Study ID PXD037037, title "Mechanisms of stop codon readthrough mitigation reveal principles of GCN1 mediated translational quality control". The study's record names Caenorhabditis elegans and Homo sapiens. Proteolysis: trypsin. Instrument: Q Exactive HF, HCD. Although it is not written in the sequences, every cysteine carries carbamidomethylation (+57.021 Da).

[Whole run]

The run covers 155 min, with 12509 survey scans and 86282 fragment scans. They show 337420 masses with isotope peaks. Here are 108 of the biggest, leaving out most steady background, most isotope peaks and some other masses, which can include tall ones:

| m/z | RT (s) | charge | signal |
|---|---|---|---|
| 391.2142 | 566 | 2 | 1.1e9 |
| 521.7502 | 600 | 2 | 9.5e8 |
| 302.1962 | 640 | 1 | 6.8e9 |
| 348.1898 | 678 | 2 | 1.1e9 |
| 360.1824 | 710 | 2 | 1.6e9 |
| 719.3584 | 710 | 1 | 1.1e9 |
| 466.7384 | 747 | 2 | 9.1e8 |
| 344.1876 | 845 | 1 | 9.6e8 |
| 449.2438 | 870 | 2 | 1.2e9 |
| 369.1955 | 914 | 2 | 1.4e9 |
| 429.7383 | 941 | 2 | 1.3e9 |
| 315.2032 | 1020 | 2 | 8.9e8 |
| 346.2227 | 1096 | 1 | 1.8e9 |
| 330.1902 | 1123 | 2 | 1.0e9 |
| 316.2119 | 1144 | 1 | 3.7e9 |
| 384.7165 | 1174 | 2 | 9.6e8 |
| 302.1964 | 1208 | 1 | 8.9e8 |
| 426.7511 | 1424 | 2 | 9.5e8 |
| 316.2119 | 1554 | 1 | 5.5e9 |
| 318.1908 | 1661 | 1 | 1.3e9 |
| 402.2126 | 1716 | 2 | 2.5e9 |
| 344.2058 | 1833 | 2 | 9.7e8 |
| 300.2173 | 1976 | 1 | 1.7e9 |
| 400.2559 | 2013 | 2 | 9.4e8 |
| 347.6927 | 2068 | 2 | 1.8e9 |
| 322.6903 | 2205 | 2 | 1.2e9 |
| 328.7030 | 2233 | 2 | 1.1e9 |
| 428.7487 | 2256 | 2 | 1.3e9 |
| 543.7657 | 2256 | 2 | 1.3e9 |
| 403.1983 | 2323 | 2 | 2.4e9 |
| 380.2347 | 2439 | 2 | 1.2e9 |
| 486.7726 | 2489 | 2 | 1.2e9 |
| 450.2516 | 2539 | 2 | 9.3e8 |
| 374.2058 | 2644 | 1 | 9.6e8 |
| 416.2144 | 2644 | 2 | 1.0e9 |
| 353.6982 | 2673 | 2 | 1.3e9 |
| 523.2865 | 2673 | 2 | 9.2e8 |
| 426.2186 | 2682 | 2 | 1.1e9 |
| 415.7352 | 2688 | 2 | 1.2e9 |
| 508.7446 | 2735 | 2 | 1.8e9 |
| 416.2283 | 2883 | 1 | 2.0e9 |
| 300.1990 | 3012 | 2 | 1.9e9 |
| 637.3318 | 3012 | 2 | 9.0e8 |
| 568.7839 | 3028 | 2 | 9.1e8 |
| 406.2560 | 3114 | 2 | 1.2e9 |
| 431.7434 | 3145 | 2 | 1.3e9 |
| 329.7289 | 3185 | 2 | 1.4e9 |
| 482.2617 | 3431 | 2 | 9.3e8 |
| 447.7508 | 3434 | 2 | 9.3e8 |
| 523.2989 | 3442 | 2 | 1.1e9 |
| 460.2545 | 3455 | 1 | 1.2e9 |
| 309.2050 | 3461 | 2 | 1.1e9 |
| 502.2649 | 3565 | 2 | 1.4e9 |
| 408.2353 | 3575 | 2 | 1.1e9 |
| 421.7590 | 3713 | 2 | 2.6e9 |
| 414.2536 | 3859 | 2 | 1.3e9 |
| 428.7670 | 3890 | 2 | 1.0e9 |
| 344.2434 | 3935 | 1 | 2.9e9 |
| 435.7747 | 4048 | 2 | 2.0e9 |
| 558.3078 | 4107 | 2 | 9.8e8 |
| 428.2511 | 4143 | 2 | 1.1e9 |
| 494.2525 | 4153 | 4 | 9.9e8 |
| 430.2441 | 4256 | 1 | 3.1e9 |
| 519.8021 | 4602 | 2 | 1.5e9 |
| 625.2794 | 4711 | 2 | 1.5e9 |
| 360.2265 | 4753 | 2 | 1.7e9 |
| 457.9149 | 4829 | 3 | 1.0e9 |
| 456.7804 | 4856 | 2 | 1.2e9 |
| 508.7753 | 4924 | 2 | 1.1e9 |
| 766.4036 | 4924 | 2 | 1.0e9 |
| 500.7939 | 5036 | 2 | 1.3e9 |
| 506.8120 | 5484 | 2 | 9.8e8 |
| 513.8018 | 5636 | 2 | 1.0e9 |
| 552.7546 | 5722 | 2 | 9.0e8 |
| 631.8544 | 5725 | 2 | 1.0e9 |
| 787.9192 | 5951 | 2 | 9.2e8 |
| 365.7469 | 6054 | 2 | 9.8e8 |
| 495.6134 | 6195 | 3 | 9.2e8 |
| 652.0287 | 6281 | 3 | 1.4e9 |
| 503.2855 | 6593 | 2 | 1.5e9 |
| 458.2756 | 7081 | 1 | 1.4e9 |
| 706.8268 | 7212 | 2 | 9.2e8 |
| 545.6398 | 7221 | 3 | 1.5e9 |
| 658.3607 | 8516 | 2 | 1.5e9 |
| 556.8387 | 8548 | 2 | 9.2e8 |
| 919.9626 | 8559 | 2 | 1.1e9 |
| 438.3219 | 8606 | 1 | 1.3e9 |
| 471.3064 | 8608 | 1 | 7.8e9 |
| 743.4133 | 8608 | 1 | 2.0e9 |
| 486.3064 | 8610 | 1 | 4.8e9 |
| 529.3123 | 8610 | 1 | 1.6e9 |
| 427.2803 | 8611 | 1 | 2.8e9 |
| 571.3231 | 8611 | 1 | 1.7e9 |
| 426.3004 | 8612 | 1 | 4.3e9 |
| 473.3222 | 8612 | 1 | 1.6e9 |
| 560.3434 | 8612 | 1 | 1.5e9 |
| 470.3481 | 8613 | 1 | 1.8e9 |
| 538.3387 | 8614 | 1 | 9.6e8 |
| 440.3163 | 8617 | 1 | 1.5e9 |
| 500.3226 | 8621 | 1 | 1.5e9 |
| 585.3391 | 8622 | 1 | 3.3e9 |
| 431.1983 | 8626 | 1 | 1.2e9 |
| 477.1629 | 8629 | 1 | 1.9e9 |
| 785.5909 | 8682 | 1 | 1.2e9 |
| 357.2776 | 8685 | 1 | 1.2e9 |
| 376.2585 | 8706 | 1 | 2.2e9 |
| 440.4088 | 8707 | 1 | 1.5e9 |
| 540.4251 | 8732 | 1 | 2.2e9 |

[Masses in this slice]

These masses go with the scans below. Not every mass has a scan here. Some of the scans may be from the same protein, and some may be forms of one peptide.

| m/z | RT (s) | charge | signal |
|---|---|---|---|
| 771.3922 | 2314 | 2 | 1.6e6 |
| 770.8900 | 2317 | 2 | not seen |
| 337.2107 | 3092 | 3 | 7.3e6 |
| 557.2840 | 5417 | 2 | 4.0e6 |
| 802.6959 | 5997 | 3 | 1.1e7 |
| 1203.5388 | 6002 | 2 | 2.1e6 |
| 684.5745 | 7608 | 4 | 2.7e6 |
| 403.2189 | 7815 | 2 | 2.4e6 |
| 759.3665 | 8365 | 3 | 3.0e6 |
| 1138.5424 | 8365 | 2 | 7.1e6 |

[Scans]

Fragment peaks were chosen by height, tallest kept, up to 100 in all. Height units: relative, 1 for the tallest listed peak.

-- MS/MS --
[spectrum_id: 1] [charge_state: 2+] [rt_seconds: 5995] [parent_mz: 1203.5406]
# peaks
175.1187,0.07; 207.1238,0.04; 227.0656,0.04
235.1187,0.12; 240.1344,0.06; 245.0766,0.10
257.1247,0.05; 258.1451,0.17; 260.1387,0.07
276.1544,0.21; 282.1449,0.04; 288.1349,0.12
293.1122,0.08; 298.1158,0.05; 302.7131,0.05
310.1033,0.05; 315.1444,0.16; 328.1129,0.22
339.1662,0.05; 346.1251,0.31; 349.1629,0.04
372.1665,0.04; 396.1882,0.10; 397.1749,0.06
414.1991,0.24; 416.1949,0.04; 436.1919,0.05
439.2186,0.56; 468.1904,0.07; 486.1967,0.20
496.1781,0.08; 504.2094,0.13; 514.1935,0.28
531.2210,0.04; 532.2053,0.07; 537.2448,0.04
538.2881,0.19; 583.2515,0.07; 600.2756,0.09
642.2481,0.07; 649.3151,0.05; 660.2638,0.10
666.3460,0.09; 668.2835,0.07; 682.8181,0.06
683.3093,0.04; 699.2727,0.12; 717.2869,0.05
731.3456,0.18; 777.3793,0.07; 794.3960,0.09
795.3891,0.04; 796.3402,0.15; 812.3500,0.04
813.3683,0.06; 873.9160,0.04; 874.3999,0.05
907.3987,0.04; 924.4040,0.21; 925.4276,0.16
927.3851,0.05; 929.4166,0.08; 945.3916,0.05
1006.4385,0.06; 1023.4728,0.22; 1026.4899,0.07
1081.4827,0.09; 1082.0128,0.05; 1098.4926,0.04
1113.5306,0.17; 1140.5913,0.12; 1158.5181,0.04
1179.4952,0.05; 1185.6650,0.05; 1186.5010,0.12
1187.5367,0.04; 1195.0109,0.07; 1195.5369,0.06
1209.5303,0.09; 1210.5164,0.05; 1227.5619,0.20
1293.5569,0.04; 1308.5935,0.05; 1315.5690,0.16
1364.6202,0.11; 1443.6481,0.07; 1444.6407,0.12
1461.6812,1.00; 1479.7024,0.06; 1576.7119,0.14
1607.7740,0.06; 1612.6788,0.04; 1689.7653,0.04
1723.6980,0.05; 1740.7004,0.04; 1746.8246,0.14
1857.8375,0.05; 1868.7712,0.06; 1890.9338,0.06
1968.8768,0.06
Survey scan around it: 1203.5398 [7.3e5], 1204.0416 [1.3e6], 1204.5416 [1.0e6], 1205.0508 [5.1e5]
Suggested sequence: EDTWQGLDPHNSTMQQVYEK
Conf.: 0.99
Peak assignments: 1461.6812 -> y12 | 439.2186 -> y3 | 346.1251 -> b3 | 514.1935 -> b4-H2O | 414.1991 -> int QGLD | 328.1129 -> b3-H2O | 276.1544 -> y2 | 1227.5619 -> y10 | 538.2881 -> y4 | 731.3456 -> y12²⁺ | 258.1451 -> y2-H2O | 1113.5306 -> y9 | 925.4276 -> y7 | 315.1444 -> int WQ | 1746.8246 -> y15 | 1576.7119 -> y13 | 504.2094 -> a4 | 1444.6407 -> y12-NH3 | 288.1349 -> int TW | 235.1187 -> int PH | 699.2727 -> b6-H2O | 1364.6202 -> y11 | 660.2638 -> b5 | 245.0766 -> b2 | 1081.4827 -> y18²⁺ | 666.3460 -> y5 | 794.3960 -> y6 | 929.4166 -> y16-NH3²⁺ | 293.1122 -> int YE | 260.1387 -> int TW-CO | 1026.4899 -> y8 | 532.2053 -> b4 | 642.2481 -> b5-H2O | 777.3793 -> y6-NH3 | 1195.0109 -> prec-NH3²⁺ | 668.2835 -> int PHNSTM | 1443.6481 -> y12-H2O | 682.8181 -> y11²⁺ | 1868.7712 -> b16 | 945.3916 -> b8 | 257.1247 -> int QQ | 649.3151 -> y5-NH3 | 1179.4952 -> b10 | 717.2869 -> b6 | 1723.6980 -> b15-NH3 | 1857.8375 -> y16-NH3 | 927.3851 -> b8-H2O | 436.1919 -> int PHNS | 1293.5569 -> b11 | 227.0656 -> b2-H2O | 537.2448 -> int PHNST | 416.1949 -> int TWQ | 1612.6788 -> b14 | 531.2210 -> int DTWQ | 873.9160 -> y15²⁺ | 349.1629 -> int PHN | 812.3500 -> b7-H2O | 1740.7004 -> b15 | 372.1665 -> int WQG | 207.1238 -> int PH-CO | 1689.7653 -> y14

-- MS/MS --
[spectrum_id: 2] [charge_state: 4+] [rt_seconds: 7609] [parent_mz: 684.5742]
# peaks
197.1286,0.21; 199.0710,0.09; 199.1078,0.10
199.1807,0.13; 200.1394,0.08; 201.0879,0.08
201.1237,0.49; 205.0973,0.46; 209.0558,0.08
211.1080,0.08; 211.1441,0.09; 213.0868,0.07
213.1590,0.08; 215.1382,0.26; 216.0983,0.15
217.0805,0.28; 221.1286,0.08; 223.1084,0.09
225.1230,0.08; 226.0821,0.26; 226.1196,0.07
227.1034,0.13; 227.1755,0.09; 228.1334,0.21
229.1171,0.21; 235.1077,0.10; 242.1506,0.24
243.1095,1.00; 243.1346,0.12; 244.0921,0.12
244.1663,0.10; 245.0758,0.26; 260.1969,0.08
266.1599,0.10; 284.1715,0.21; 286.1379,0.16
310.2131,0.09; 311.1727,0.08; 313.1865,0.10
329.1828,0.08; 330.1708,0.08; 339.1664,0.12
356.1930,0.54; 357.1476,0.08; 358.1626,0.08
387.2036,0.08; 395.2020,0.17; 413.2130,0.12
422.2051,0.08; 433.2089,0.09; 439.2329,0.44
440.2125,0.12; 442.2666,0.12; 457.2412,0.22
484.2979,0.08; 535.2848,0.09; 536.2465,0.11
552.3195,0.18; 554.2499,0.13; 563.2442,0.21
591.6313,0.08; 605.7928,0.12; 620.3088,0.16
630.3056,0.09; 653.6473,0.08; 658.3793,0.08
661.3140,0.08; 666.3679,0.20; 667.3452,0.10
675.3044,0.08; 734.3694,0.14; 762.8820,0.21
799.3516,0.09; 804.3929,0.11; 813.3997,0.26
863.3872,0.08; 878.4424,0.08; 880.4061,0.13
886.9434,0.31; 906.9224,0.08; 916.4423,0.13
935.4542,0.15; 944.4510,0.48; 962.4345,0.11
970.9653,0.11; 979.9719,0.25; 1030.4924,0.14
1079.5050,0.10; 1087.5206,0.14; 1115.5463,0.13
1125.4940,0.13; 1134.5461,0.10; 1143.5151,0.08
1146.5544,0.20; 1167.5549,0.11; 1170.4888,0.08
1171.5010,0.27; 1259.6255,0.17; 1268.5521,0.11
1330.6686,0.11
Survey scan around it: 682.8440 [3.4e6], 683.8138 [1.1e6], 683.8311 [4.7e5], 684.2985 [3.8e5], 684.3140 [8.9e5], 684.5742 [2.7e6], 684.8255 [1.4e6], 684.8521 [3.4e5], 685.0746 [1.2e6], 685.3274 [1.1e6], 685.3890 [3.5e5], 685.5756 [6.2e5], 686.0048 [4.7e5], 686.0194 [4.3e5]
Suggested sequence: FGLDENTADFTGHALALYRDDEHK
Conf.: 0.99
Peak assignments: 944.4510 -> y16²⁺ | 205.0973 -> b2 | 886.9434 -> y15²⁺ | 813.3997 -> y14²⁺ | 979.9719 -> y17²⁺ | 762.8820 -> y13²⁺ | 284.1715 -> y2 | 1146.5544 -> y9 | 395.2020 -> y3-H2O | 1259.6255 -> y10 | 286.1379 -> int GLD | 935.4542 -> y16-H2O²⁺ | 1030.4924 -> y18²⁺ | 1087.5206 -> y19²⁺ | 734.3694 -> y12²⁺ | 413.2130 -> y3 | 804.3929 -> y14-H2O²⁺ | 1268.5521 -> b12 | 1330.6686 -> y11 | 962.4345 -> y7 | 970.9653 -> y17-H2O²⁺ | 266.1599 -> y2-H2O | 433.2089 -> b4 | 1143.5151 -> y20-NH3²⁺ | 591.6313 -> y15³⁺ | 653.6473 -> y17³⁺ | 878.4424 -> y15-NH3²⁺ | 358.1626 -> int LDE

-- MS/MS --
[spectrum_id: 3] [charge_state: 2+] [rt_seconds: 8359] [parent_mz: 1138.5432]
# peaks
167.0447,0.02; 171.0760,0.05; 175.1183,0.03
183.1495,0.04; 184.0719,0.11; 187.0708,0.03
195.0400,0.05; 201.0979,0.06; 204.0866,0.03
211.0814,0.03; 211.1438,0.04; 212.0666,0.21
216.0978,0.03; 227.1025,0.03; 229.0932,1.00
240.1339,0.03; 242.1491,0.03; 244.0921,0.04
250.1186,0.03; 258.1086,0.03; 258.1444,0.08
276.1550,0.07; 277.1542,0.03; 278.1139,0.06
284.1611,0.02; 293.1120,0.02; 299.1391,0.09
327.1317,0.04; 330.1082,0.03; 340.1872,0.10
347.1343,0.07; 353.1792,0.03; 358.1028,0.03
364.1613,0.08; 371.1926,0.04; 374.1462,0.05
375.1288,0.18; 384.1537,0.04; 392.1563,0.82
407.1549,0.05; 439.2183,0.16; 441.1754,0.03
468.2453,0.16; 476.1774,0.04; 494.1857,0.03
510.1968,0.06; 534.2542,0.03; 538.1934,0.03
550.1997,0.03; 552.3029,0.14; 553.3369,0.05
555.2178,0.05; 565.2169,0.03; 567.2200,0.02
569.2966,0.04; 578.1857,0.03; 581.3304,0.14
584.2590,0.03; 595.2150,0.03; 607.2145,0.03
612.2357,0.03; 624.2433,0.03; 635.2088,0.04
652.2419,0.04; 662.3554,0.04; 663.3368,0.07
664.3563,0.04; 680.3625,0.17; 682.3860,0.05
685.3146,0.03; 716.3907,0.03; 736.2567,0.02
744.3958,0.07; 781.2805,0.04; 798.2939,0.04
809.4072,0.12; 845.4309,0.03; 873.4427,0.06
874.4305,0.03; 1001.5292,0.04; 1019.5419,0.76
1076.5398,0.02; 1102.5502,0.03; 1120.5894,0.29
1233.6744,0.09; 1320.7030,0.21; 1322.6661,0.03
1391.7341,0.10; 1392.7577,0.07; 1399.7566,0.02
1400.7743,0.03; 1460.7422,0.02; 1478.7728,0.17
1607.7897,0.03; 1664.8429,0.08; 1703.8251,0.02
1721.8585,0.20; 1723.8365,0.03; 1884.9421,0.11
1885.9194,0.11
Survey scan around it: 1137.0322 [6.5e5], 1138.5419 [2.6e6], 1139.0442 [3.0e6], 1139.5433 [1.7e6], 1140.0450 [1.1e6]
Suggested sequence: NNYYGGESASLTPLEQLYEK
Conf.: 0.99
Peak assignments: 229.0932 -> b2 | 392.1563 -> b3 | 1019.5419 -> y8 | 1120.5894 -> y9 | 212.0666 -> b2-NH3 | 1320.7030 -> y11 | 1721.8585 -> y16 | 375.1288 -> b3-NH3 | 1478.7728 -> y13 | 680.3625 -> y5 | 468.2453 -> int PLEQ | 439.2183 -> y3 | 552.3029 -> y4 | 581.3304 -> int PLEQL | 809.4072 -> y6 | 1884.9421 -> y17 | 1391.7341 -> y12 | 340.1872 -> int PLE | 1233.6744 -> y10 | 299.1391 -> int YY-CO | 364.1613 -> a3 | 1664.8429 -> y15 | 258.1444 -> y2-H2O | 744.3958 -> int PLEQLY | 276.1550 -> y2 | 663.3368 -> y5-NH3 | 278.1139 -> int NY | 201.0979 -> a2 | 555.2178 -> b4 | 374.1462 -> b3-H2O | 407.1549 -> int YGGE | 1001.5292 -> y8-H2O | 662.3554 -> y5-H2O | 371.1926 -> int LEQ | 211.1438 -> int PL | 652.2419 -> b6-NH3 | 244.0921 -> int GGE | 183.1495 -> int PL-CO | 384.1537 -> int YYG | 327.1317 -> int YY | 781.2805 -> b7-NH3 | 242.1491 -> int QL | 538.1934 -> b4-NH3 | 534.2542 -> int EQLY | 258.1086 -> int EQ | 211.0814 -> b2-H2O | 441.1754 -> int NYY | 612.2357 -> b5 | 187.0708 -> int GE | 250.1186 -> int NY-CO | 595.2150 -> b5-NH3 | 353.1792 -> int LEQ-H2O | 277.1542 -> int LY | 293.1120 -> int YE

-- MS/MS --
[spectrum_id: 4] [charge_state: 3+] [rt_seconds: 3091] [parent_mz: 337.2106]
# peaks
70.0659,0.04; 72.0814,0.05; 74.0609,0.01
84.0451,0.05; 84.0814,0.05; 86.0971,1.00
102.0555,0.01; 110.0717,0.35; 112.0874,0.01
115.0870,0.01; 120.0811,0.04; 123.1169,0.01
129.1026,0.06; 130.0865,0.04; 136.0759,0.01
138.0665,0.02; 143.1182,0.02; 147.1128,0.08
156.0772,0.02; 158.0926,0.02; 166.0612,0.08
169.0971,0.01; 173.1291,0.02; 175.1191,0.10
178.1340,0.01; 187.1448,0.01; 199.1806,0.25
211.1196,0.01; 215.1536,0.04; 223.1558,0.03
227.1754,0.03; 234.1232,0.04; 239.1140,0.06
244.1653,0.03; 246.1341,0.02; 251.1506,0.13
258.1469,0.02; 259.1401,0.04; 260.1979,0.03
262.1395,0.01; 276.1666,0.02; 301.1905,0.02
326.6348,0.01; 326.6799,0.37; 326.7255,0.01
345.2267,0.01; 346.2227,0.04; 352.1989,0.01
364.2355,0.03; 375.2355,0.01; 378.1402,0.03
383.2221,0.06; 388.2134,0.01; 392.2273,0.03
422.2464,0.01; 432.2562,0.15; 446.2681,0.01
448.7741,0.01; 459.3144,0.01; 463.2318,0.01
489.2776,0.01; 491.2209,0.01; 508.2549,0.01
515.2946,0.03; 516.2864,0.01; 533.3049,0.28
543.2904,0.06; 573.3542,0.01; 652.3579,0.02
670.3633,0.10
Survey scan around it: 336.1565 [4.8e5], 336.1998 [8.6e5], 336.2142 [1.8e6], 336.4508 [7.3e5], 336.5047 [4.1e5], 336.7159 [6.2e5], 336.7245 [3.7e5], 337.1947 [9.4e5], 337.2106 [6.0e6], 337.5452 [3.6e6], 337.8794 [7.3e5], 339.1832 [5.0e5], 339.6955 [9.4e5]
Suggested sequence: LLIHTGVTR
Conf.: 0.99
Peak assignments: 86.0971 -> immonium L/I | 326.6799 -> y6-H2O²⁺ | 110.0717 -> immonium H | 533.3049 -> y5 | 199.1806 -> a2 | 432.2562 -> y4 | 251.1506 -> int IH | 670.3633 -> y6 | 175.1191 -> y1 | 239.1140 -> int HT | 383.2221 -> y7-H2O²⁺ | 72.0814 -> immonium V | 259.1401 -> y2-NH3 | 223.1558 -> int IH-CO | 364.2355 -> int LIH | 227.1754 -> b2 | 392.2273 -> y7²⁺ | 515.2946 -> y5-H2O | 276.1666 -> y2 | 158.0926 -> y1-NH3 | 258.1469 -> int TGV | 652.3579 -> y6-H2O | 74.0609 -> immonium T | 211.1196 -> int HT-CO | 352.1989 -> int IHT | 375.2355 -> y3 | 448.7741 -> y8²⁺ | 112.0874 -> immonium R-NH3

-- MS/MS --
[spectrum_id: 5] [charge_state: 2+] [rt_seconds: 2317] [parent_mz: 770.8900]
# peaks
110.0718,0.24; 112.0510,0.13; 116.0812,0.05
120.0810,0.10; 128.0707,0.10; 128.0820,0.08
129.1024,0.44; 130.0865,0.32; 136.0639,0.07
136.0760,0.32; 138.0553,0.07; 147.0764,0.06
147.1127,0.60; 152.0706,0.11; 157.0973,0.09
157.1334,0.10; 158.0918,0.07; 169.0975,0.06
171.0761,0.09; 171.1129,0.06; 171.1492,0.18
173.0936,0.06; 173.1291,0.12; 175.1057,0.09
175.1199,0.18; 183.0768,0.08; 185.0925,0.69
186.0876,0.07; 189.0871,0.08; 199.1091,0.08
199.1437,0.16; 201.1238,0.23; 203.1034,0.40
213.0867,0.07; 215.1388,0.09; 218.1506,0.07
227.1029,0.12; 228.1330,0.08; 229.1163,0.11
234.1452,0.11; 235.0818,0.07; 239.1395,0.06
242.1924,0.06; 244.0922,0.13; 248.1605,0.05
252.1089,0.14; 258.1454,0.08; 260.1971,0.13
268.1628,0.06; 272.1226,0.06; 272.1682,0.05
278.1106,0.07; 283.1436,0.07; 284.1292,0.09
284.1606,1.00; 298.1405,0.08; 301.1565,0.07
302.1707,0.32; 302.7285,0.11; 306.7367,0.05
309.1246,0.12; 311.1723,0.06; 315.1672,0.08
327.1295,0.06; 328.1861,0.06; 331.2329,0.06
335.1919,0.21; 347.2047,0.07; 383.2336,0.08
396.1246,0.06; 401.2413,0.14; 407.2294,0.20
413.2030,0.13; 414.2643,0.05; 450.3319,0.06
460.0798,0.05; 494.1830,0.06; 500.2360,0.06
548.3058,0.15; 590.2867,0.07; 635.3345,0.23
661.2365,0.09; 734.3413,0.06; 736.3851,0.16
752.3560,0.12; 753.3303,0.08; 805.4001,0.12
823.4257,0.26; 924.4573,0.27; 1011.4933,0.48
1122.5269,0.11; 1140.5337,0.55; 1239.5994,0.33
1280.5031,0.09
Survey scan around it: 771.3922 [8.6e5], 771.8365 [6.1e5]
Suggested sequence: TTVVESTSTSGGVTSK
Conf.: 0.99
Peak assignments: 284.1606 -> b3-H2O | 185.0925 -> b2-H2O | 147.1127 -> y1 | 1140.5337 -> y12 | 1011.4933 -> y11 | 129.1024 -> y1-H2O | 203.1034 -> b2 | 1239.5994 -> y13 | 302.1707 -> b3 | 130.0865 -> y1-NH3 | 924.4573 -> y10 | 823.4257 -> y9 | 201.1238 -> int TV | 635.3345 -> y7 | 335.1919 -> y3 | 171.1492 -> int VV-CO | 736.3851 -> y8 | 199.1437 -> int VV | 548.3058 -> y6 | 401.2413 -> b4 | 805.4001 -> b8 | 173.1291 -> int TV-CO | 1122.5269 -> y12-H2O | 229.1163 -> int VE | 234.1452 -> y2 | 157.0973 -> int GV | 171.0761 -> int ST-H2O | 175.1057 -> a2 | 189.0871 -> int ST | 258.1454 -> int GVT | 315.1672 -> int GGVT | 383.2336 -> b4-H2O | 328.1861 -> int VVE

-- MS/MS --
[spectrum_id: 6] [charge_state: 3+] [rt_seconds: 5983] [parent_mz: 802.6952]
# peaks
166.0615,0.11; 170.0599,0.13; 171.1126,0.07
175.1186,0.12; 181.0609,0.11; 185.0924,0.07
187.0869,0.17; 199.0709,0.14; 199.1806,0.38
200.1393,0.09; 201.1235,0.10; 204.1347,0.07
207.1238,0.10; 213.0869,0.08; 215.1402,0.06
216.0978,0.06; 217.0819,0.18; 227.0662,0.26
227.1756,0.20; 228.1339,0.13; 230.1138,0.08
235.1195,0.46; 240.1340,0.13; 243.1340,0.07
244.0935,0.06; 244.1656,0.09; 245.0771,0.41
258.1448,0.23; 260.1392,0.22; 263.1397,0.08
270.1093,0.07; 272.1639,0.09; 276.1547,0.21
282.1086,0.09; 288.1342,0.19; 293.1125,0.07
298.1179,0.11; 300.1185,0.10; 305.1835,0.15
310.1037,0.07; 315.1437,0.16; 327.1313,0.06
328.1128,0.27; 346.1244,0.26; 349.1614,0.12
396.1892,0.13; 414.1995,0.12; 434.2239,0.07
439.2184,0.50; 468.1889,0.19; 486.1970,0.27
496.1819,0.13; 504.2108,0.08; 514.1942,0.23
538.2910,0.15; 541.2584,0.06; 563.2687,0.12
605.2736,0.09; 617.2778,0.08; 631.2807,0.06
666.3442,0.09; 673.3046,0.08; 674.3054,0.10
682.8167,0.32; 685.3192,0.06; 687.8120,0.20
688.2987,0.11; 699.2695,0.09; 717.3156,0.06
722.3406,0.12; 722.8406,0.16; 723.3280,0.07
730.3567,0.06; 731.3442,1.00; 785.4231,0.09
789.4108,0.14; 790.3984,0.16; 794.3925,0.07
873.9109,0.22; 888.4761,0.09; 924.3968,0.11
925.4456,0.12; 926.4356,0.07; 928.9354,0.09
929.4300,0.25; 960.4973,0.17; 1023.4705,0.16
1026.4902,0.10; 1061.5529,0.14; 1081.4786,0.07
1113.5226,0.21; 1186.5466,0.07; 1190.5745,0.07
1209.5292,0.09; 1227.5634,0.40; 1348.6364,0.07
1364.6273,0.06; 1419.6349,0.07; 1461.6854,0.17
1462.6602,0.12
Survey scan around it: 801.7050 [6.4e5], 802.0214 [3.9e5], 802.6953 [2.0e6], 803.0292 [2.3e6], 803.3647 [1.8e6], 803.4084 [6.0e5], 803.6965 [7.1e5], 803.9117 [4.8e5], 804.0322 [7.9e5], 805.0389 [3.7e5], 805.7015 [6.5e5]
The same neutral mass as scan 1, in a different charge state and at about the same time. Recurring here: that scan's y8, y9, y10, y11, y11²⁺, y12, y12²⁺ and y15²⁺.
Suggested sequence: EDTWQGLDPHNSTMQQVYEK
Conf.: 0.99
Peak assignments: 731.3442 -> y12²⁺ | 439.2184 -> y3 | 235.1195 -> int PH | 245.0771 -> b2 | 1227.5634 -> y10 | 682.8167 -> y11²⁺ | 328.1128 -> b3-H2O | 227.0662 -> b2-H2O | 346.1244 -> b3 | 929.4300 -> y16-NH3²⁺ | 514.1942 -> b4-H2O | 258.1448 -> y2-H2O | 873.9109 -> y15²⁺ | 260.1392 -> int TW-CO | 1113.5226 -> y9 | 276.1547 -> y2 | 288.1342 -> int TW | 217.0819 -> a2 | 1461.6854 -> y12 | 315.1437 -> int WQ | 722.8406 -> y12-H2O²⁺ 13C | 538.2910 -> y4 | 228.1339 -> int QV | 925.4456 -> y7 | 722.3406 -> y12-H2O²⁺ | 414.1995 -> int QGLD | 349.1614 -> int PHN | 1026.4902 -> y8 | 674.3054 -> y11-NH3²⁺ | 207.1238 -> int PH-CO | 666.3442 -> y5 | 928.9354 -> y16-H2O²⁺ | 699.2695 -> b6-H2O | 200.1393 -> int QV-CO | 213.0869 -> int DP | 263.1397 -> int VY | 185.0924 -> int DP-CO | 293.1125 -> int YE | 171.1126 -> int GL | 1364.6273 -> y11

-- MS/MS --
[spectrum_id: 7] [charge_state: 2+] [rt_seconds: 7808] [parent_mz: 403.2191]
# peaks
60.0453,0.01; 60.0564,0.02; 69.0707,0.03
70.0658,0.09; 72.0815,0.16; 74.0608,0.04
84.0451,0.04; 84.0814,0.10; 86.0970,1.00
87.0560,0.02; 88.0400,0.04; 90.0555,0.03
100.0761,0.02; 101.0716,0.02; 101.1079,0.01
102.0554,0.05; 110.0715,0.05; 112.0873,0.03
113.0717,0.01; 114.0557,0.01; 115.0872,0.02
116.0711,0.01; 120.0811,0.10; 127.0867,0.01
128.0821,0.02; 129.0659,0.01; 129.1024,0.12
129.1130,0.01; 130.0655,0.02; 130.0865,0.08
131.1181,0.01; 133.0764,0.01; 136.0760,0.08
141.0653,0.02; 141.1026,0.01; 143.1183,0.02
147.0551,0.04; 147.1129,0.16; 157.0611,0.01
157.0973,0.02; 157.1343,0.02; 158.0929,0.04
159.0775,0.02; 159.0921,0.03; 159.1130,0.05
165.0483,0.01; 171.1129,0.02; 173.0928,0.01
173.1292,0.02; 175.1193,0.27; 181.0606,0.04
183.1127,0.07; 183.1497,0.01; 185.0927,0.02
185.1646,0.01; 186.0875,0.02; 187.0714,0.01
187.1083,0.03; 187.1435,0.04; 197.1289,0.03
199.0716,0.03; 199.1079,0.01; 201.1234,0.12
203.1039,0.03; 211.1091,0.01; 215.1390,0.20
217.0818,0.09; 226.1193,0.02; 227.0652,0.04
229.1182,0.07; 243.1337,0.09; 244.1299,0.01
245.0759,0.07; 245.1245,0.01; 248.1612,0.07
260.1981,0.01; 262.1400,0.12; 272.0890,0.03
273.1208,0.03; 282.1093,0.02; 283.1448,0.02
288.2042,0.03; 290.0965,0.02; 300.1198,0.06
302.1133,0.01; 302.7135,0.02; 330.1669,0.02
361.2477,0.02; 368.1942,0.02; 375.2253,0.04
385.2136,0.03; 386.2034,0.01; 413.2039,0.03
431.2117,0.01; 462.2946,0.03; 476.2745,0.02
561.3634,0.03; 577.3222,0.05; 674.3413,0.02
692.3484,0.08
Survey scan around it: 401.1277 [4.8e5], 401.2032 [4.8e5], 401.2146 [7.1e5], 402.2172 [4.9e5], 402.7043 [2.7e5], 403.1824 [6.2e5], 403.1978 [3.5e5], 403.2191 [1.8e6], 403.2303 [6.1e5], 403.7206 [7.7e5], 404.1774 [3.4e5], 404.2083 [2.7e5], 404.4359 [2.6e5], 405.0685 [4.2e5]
Suggested sequence: LDTDLTK
Conf.: 0.90
Peak assignments: 86.0970 -> immonium L/I | 147.1129 -> y1 | 129.1024 -> y1-H2O | 201.1234 -> a2 | 84.0814 -> immonium K-NH3 | 692.3484 -> y6 | 130.0865 -> y1-NH3 | 248.1612 -> y2 | 229.1182 -> b2 | 577.3222 -> y5 | 74.0608 -> immonium T | 88.0400 -> immonium D | 476.2745 -> y4 | 674.3413 -> y6-H2O | 330.1669 -> b3 | 361.2477 -> y3 | 101.1079 -> immonium K | 431.2117 -> int TDLT | 211.1091 -> b2-H2O

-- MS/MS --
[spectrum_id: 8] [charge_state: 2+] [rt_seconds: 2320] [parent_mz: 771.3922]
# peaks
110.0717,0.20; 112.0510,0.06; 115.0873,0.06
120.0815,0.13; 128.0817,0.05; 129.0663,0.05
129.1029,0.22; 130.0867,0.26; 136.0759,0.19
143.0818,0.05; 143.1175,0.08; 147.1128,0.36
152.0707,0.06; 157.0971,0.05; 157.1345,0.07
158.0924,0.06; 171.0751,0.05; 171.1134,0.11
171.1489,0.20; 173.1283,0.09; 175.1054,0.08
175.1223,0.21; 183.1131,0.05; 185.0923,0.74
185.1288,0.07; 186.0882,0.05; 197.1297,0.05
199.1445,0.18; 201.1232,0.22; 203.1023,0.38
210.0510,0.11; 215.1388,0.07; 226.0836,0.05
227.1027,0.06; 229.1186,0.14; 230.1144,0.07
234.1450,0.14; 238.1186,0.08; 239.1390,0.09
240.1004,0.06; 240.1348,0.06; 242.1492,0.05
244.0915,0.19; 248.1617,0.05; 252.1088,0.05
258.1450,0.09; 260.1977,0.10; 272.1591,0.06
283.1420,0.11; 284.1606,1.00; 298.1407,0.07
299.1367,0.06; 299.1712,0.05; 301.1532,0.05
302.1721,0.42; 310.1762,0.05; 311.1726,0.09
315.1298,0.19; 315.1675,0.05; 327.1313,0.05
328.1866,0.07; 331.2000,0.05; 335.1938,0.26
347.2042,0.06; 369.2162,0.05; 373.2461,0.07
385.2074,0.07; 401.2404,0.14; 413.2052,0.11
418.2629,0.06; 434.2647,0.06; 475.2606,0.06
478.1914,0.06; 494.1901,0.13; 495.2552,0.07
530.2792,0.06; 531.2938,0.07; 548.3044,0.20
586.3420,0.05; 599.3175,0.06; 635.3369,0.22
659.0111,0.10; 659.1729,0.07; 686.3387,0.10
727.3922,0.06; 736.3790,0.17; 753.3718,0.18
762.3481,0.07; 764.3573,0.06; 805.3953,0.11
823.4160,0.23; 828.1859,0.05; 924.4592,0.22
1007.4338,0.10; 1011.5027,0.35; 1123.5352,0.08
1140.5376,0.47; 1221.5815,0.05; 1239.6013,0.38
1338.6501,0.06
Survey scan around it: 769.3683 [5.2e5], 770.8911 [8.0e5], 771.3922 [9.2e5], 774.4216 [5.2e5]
Suggested sequence: TTVVESTSTSGGVTSK picked at isotope +1
Conf.: 0.99
Peak assignments: 284.1606 -> b3-H2O | 185.0923 -> b2-H2O | 1140.5376 -> y12 | 302.1721 -> b3 | 203.1023 -> b2 | 1239.6013 -> y13 | 147.1128 -> y1 | 1011.5027 -> y11 | 335.1938 -> y3 | 130.0867 -> y1-NH3 | 823.4160 -> y9 | 924.4592 -> y10 | 129.1029 -> y1-H2O | 201.1232 -> int TV | 635.3369 -> y7 | 548.3044 -> y6 | 171.1489 -> int VV-CO | 199.1445 -> int VV | 736.3790 -> y8 | 401.2404 -> b4 | 234.1450 -> y2 | 229.1186 -> int VE | 805.3953 -> b8 | 258.1450 -> int GVT | 173.1283 -> int TV-CO | 175.1054 -> a2 | 373.2461 -> a4 | 328.1866 -> int VVE | 240.1348 -> int GVT-H2O | 434.2647 -> y4 | 530.2792 -> b5 | 1221.5815 -> y13-H2O | 315.1675 -> int GGVT | 157.0971 -> int GV | 301.1532 -> int SGGV | 183.1131 -> int TV-H2O | 310.1762 -> int VVE-H2O

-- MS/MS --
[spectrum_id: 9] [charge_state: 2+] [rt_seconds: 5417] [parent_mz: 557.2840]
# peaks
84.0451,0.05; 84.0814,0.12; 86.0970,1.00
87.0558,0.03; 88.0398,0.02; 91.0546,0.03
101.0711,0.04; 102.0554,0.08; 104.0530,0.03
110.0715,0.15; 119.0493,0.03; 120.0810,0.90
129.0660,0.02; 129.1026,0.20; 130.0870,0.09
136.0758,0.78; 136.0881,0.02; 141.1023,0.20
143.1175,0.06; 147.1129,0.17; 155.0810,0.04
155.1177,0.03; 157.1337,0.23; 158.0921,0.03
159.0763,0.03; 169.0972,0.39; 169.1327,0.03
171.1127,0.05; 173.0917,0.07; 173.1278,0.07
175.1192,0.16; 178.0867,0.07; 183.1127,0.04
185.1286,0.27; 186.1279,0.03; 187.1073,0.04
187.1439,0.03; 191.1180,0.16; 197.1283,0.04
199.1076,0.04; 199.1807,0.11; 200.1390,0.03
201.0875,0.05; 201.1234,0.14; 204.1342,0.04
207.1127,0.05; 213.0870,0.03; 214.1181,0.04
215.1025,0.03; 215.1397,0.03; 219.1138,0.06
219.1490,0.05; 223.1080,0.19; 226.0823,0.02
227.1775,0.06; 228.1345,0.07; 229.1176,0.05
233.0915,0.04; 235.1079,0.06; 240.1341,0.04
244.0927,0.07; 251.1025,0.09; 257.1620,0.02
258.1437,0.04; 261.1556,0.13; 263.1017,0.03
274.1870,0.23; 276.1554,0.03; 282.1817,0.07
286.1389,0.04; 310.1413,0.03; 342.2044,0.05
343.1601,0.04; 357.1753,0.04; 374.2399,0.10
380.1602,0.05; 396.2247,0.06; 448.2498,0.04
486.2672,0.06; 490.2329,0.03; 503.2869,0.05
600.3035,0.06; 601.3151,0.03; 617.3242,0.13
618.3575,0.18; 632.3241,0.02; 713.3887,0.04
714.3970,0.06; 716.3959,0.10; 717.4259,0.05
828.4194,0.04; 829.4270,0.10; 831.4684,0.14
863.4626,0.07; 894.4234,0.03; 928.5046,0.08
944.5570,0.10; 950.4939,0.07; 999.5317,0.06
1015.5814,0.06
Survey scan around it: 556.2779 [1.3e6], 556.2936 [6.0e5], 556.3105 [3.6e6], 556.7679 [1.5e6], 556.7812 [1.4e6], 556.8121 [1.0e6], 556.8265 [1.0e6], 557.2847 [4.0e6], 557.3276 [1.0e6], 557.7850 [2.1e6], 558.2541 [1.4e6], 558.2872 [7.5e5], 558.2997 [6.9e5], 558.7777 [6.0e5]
Suggested sequence: YSFVNELGGK
Conf.: 0.99
Peak assignments: 86.0970 -> immonium L/I | 120.0810 -> immonium F | 136.0758 -> immonium Y | 129.1026 -> y1-H2O | 223.1080 -> a2 | 147.1129 -> y1 | 261.1556 -> y3 | 617.3242 -> y6 | 84.0814 -> immonium K-NH3 | 716.3959 -> y7 | 374.2399 -> y4 | 130.0870 -> y1-NH3 | 251.1025 -> b2 | 102.0554 -> immonium E | 863.4626 -> y8 | 244.0927 -> int NE | 950.4939 -> y9 | 228.1345 -> int LGG | 600.3035 -> y6-NH3 | 235.1079 -> int SF | 143.1175 -> int LG-CO | 207.1127 -> int SF-CO | 84.0451 -> immonium E-H2O | 503.2869 -> y5 | 171.1127 -> int LG | 380.1602 -> b3-H2O | 204.1342 -> y2 | 214.1181 -> int VN | 233.0915 -> b2-H2O | 343.1601 -> int VNE | 357.1753 -> int NEL | 187.1073 -> y2-NH3 | 87.0558 -> immonium N | 490.2329 -> int FVNE | 226.0823 -> int NE-H2O

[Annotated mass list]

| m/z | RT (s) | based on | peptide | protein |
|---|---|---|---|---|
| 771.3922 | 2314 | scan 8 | TTVVESTSTSGGVTSK picked at isotope +1 | pld-1 |
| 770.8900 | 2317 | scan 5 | TTVVESTSTSGGVTSK | pld-1 |
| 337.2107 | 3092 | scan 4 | LLIHTGVTR | gdi-1 |
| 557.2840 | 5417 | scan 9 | YSFVNELGGK | pld-1 |
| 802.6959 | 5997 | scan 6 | EDTWQGLDPHNSTMQQVYEK | gdi-1 |
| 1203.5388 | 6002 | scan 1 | EDTWQGLDPHNSTMQQVYEK | gdi-1 |
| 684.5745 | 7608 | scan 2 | FGLDENTADFTGHALALYRDDEHK | gdi-1 |
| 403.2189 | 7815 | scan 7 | LDTDLTK | mppa-1 |
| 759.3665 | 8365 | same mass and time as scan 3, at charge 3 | NNYYGGESASLTPLEQLYEK | gdi-1 |
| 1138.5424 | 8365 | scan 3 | NNYYGGESASLTPLEQLYEK | gdi-1 |

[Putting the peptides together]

- Scans 1, 2, 3, 4 and 6: 4 peptides of Rab GDP dissociation inhibitor (gdi-1, Q2V4S2). These scans cover residues 36-55, 91-99 and 156-199 of its 459 residues.
- Scans 5, 8 and 9: 2 peptides of Phospholipase (pld-1, G5EDU3). These scans cover residues 386-395 and 813-828 of its 1427 residues.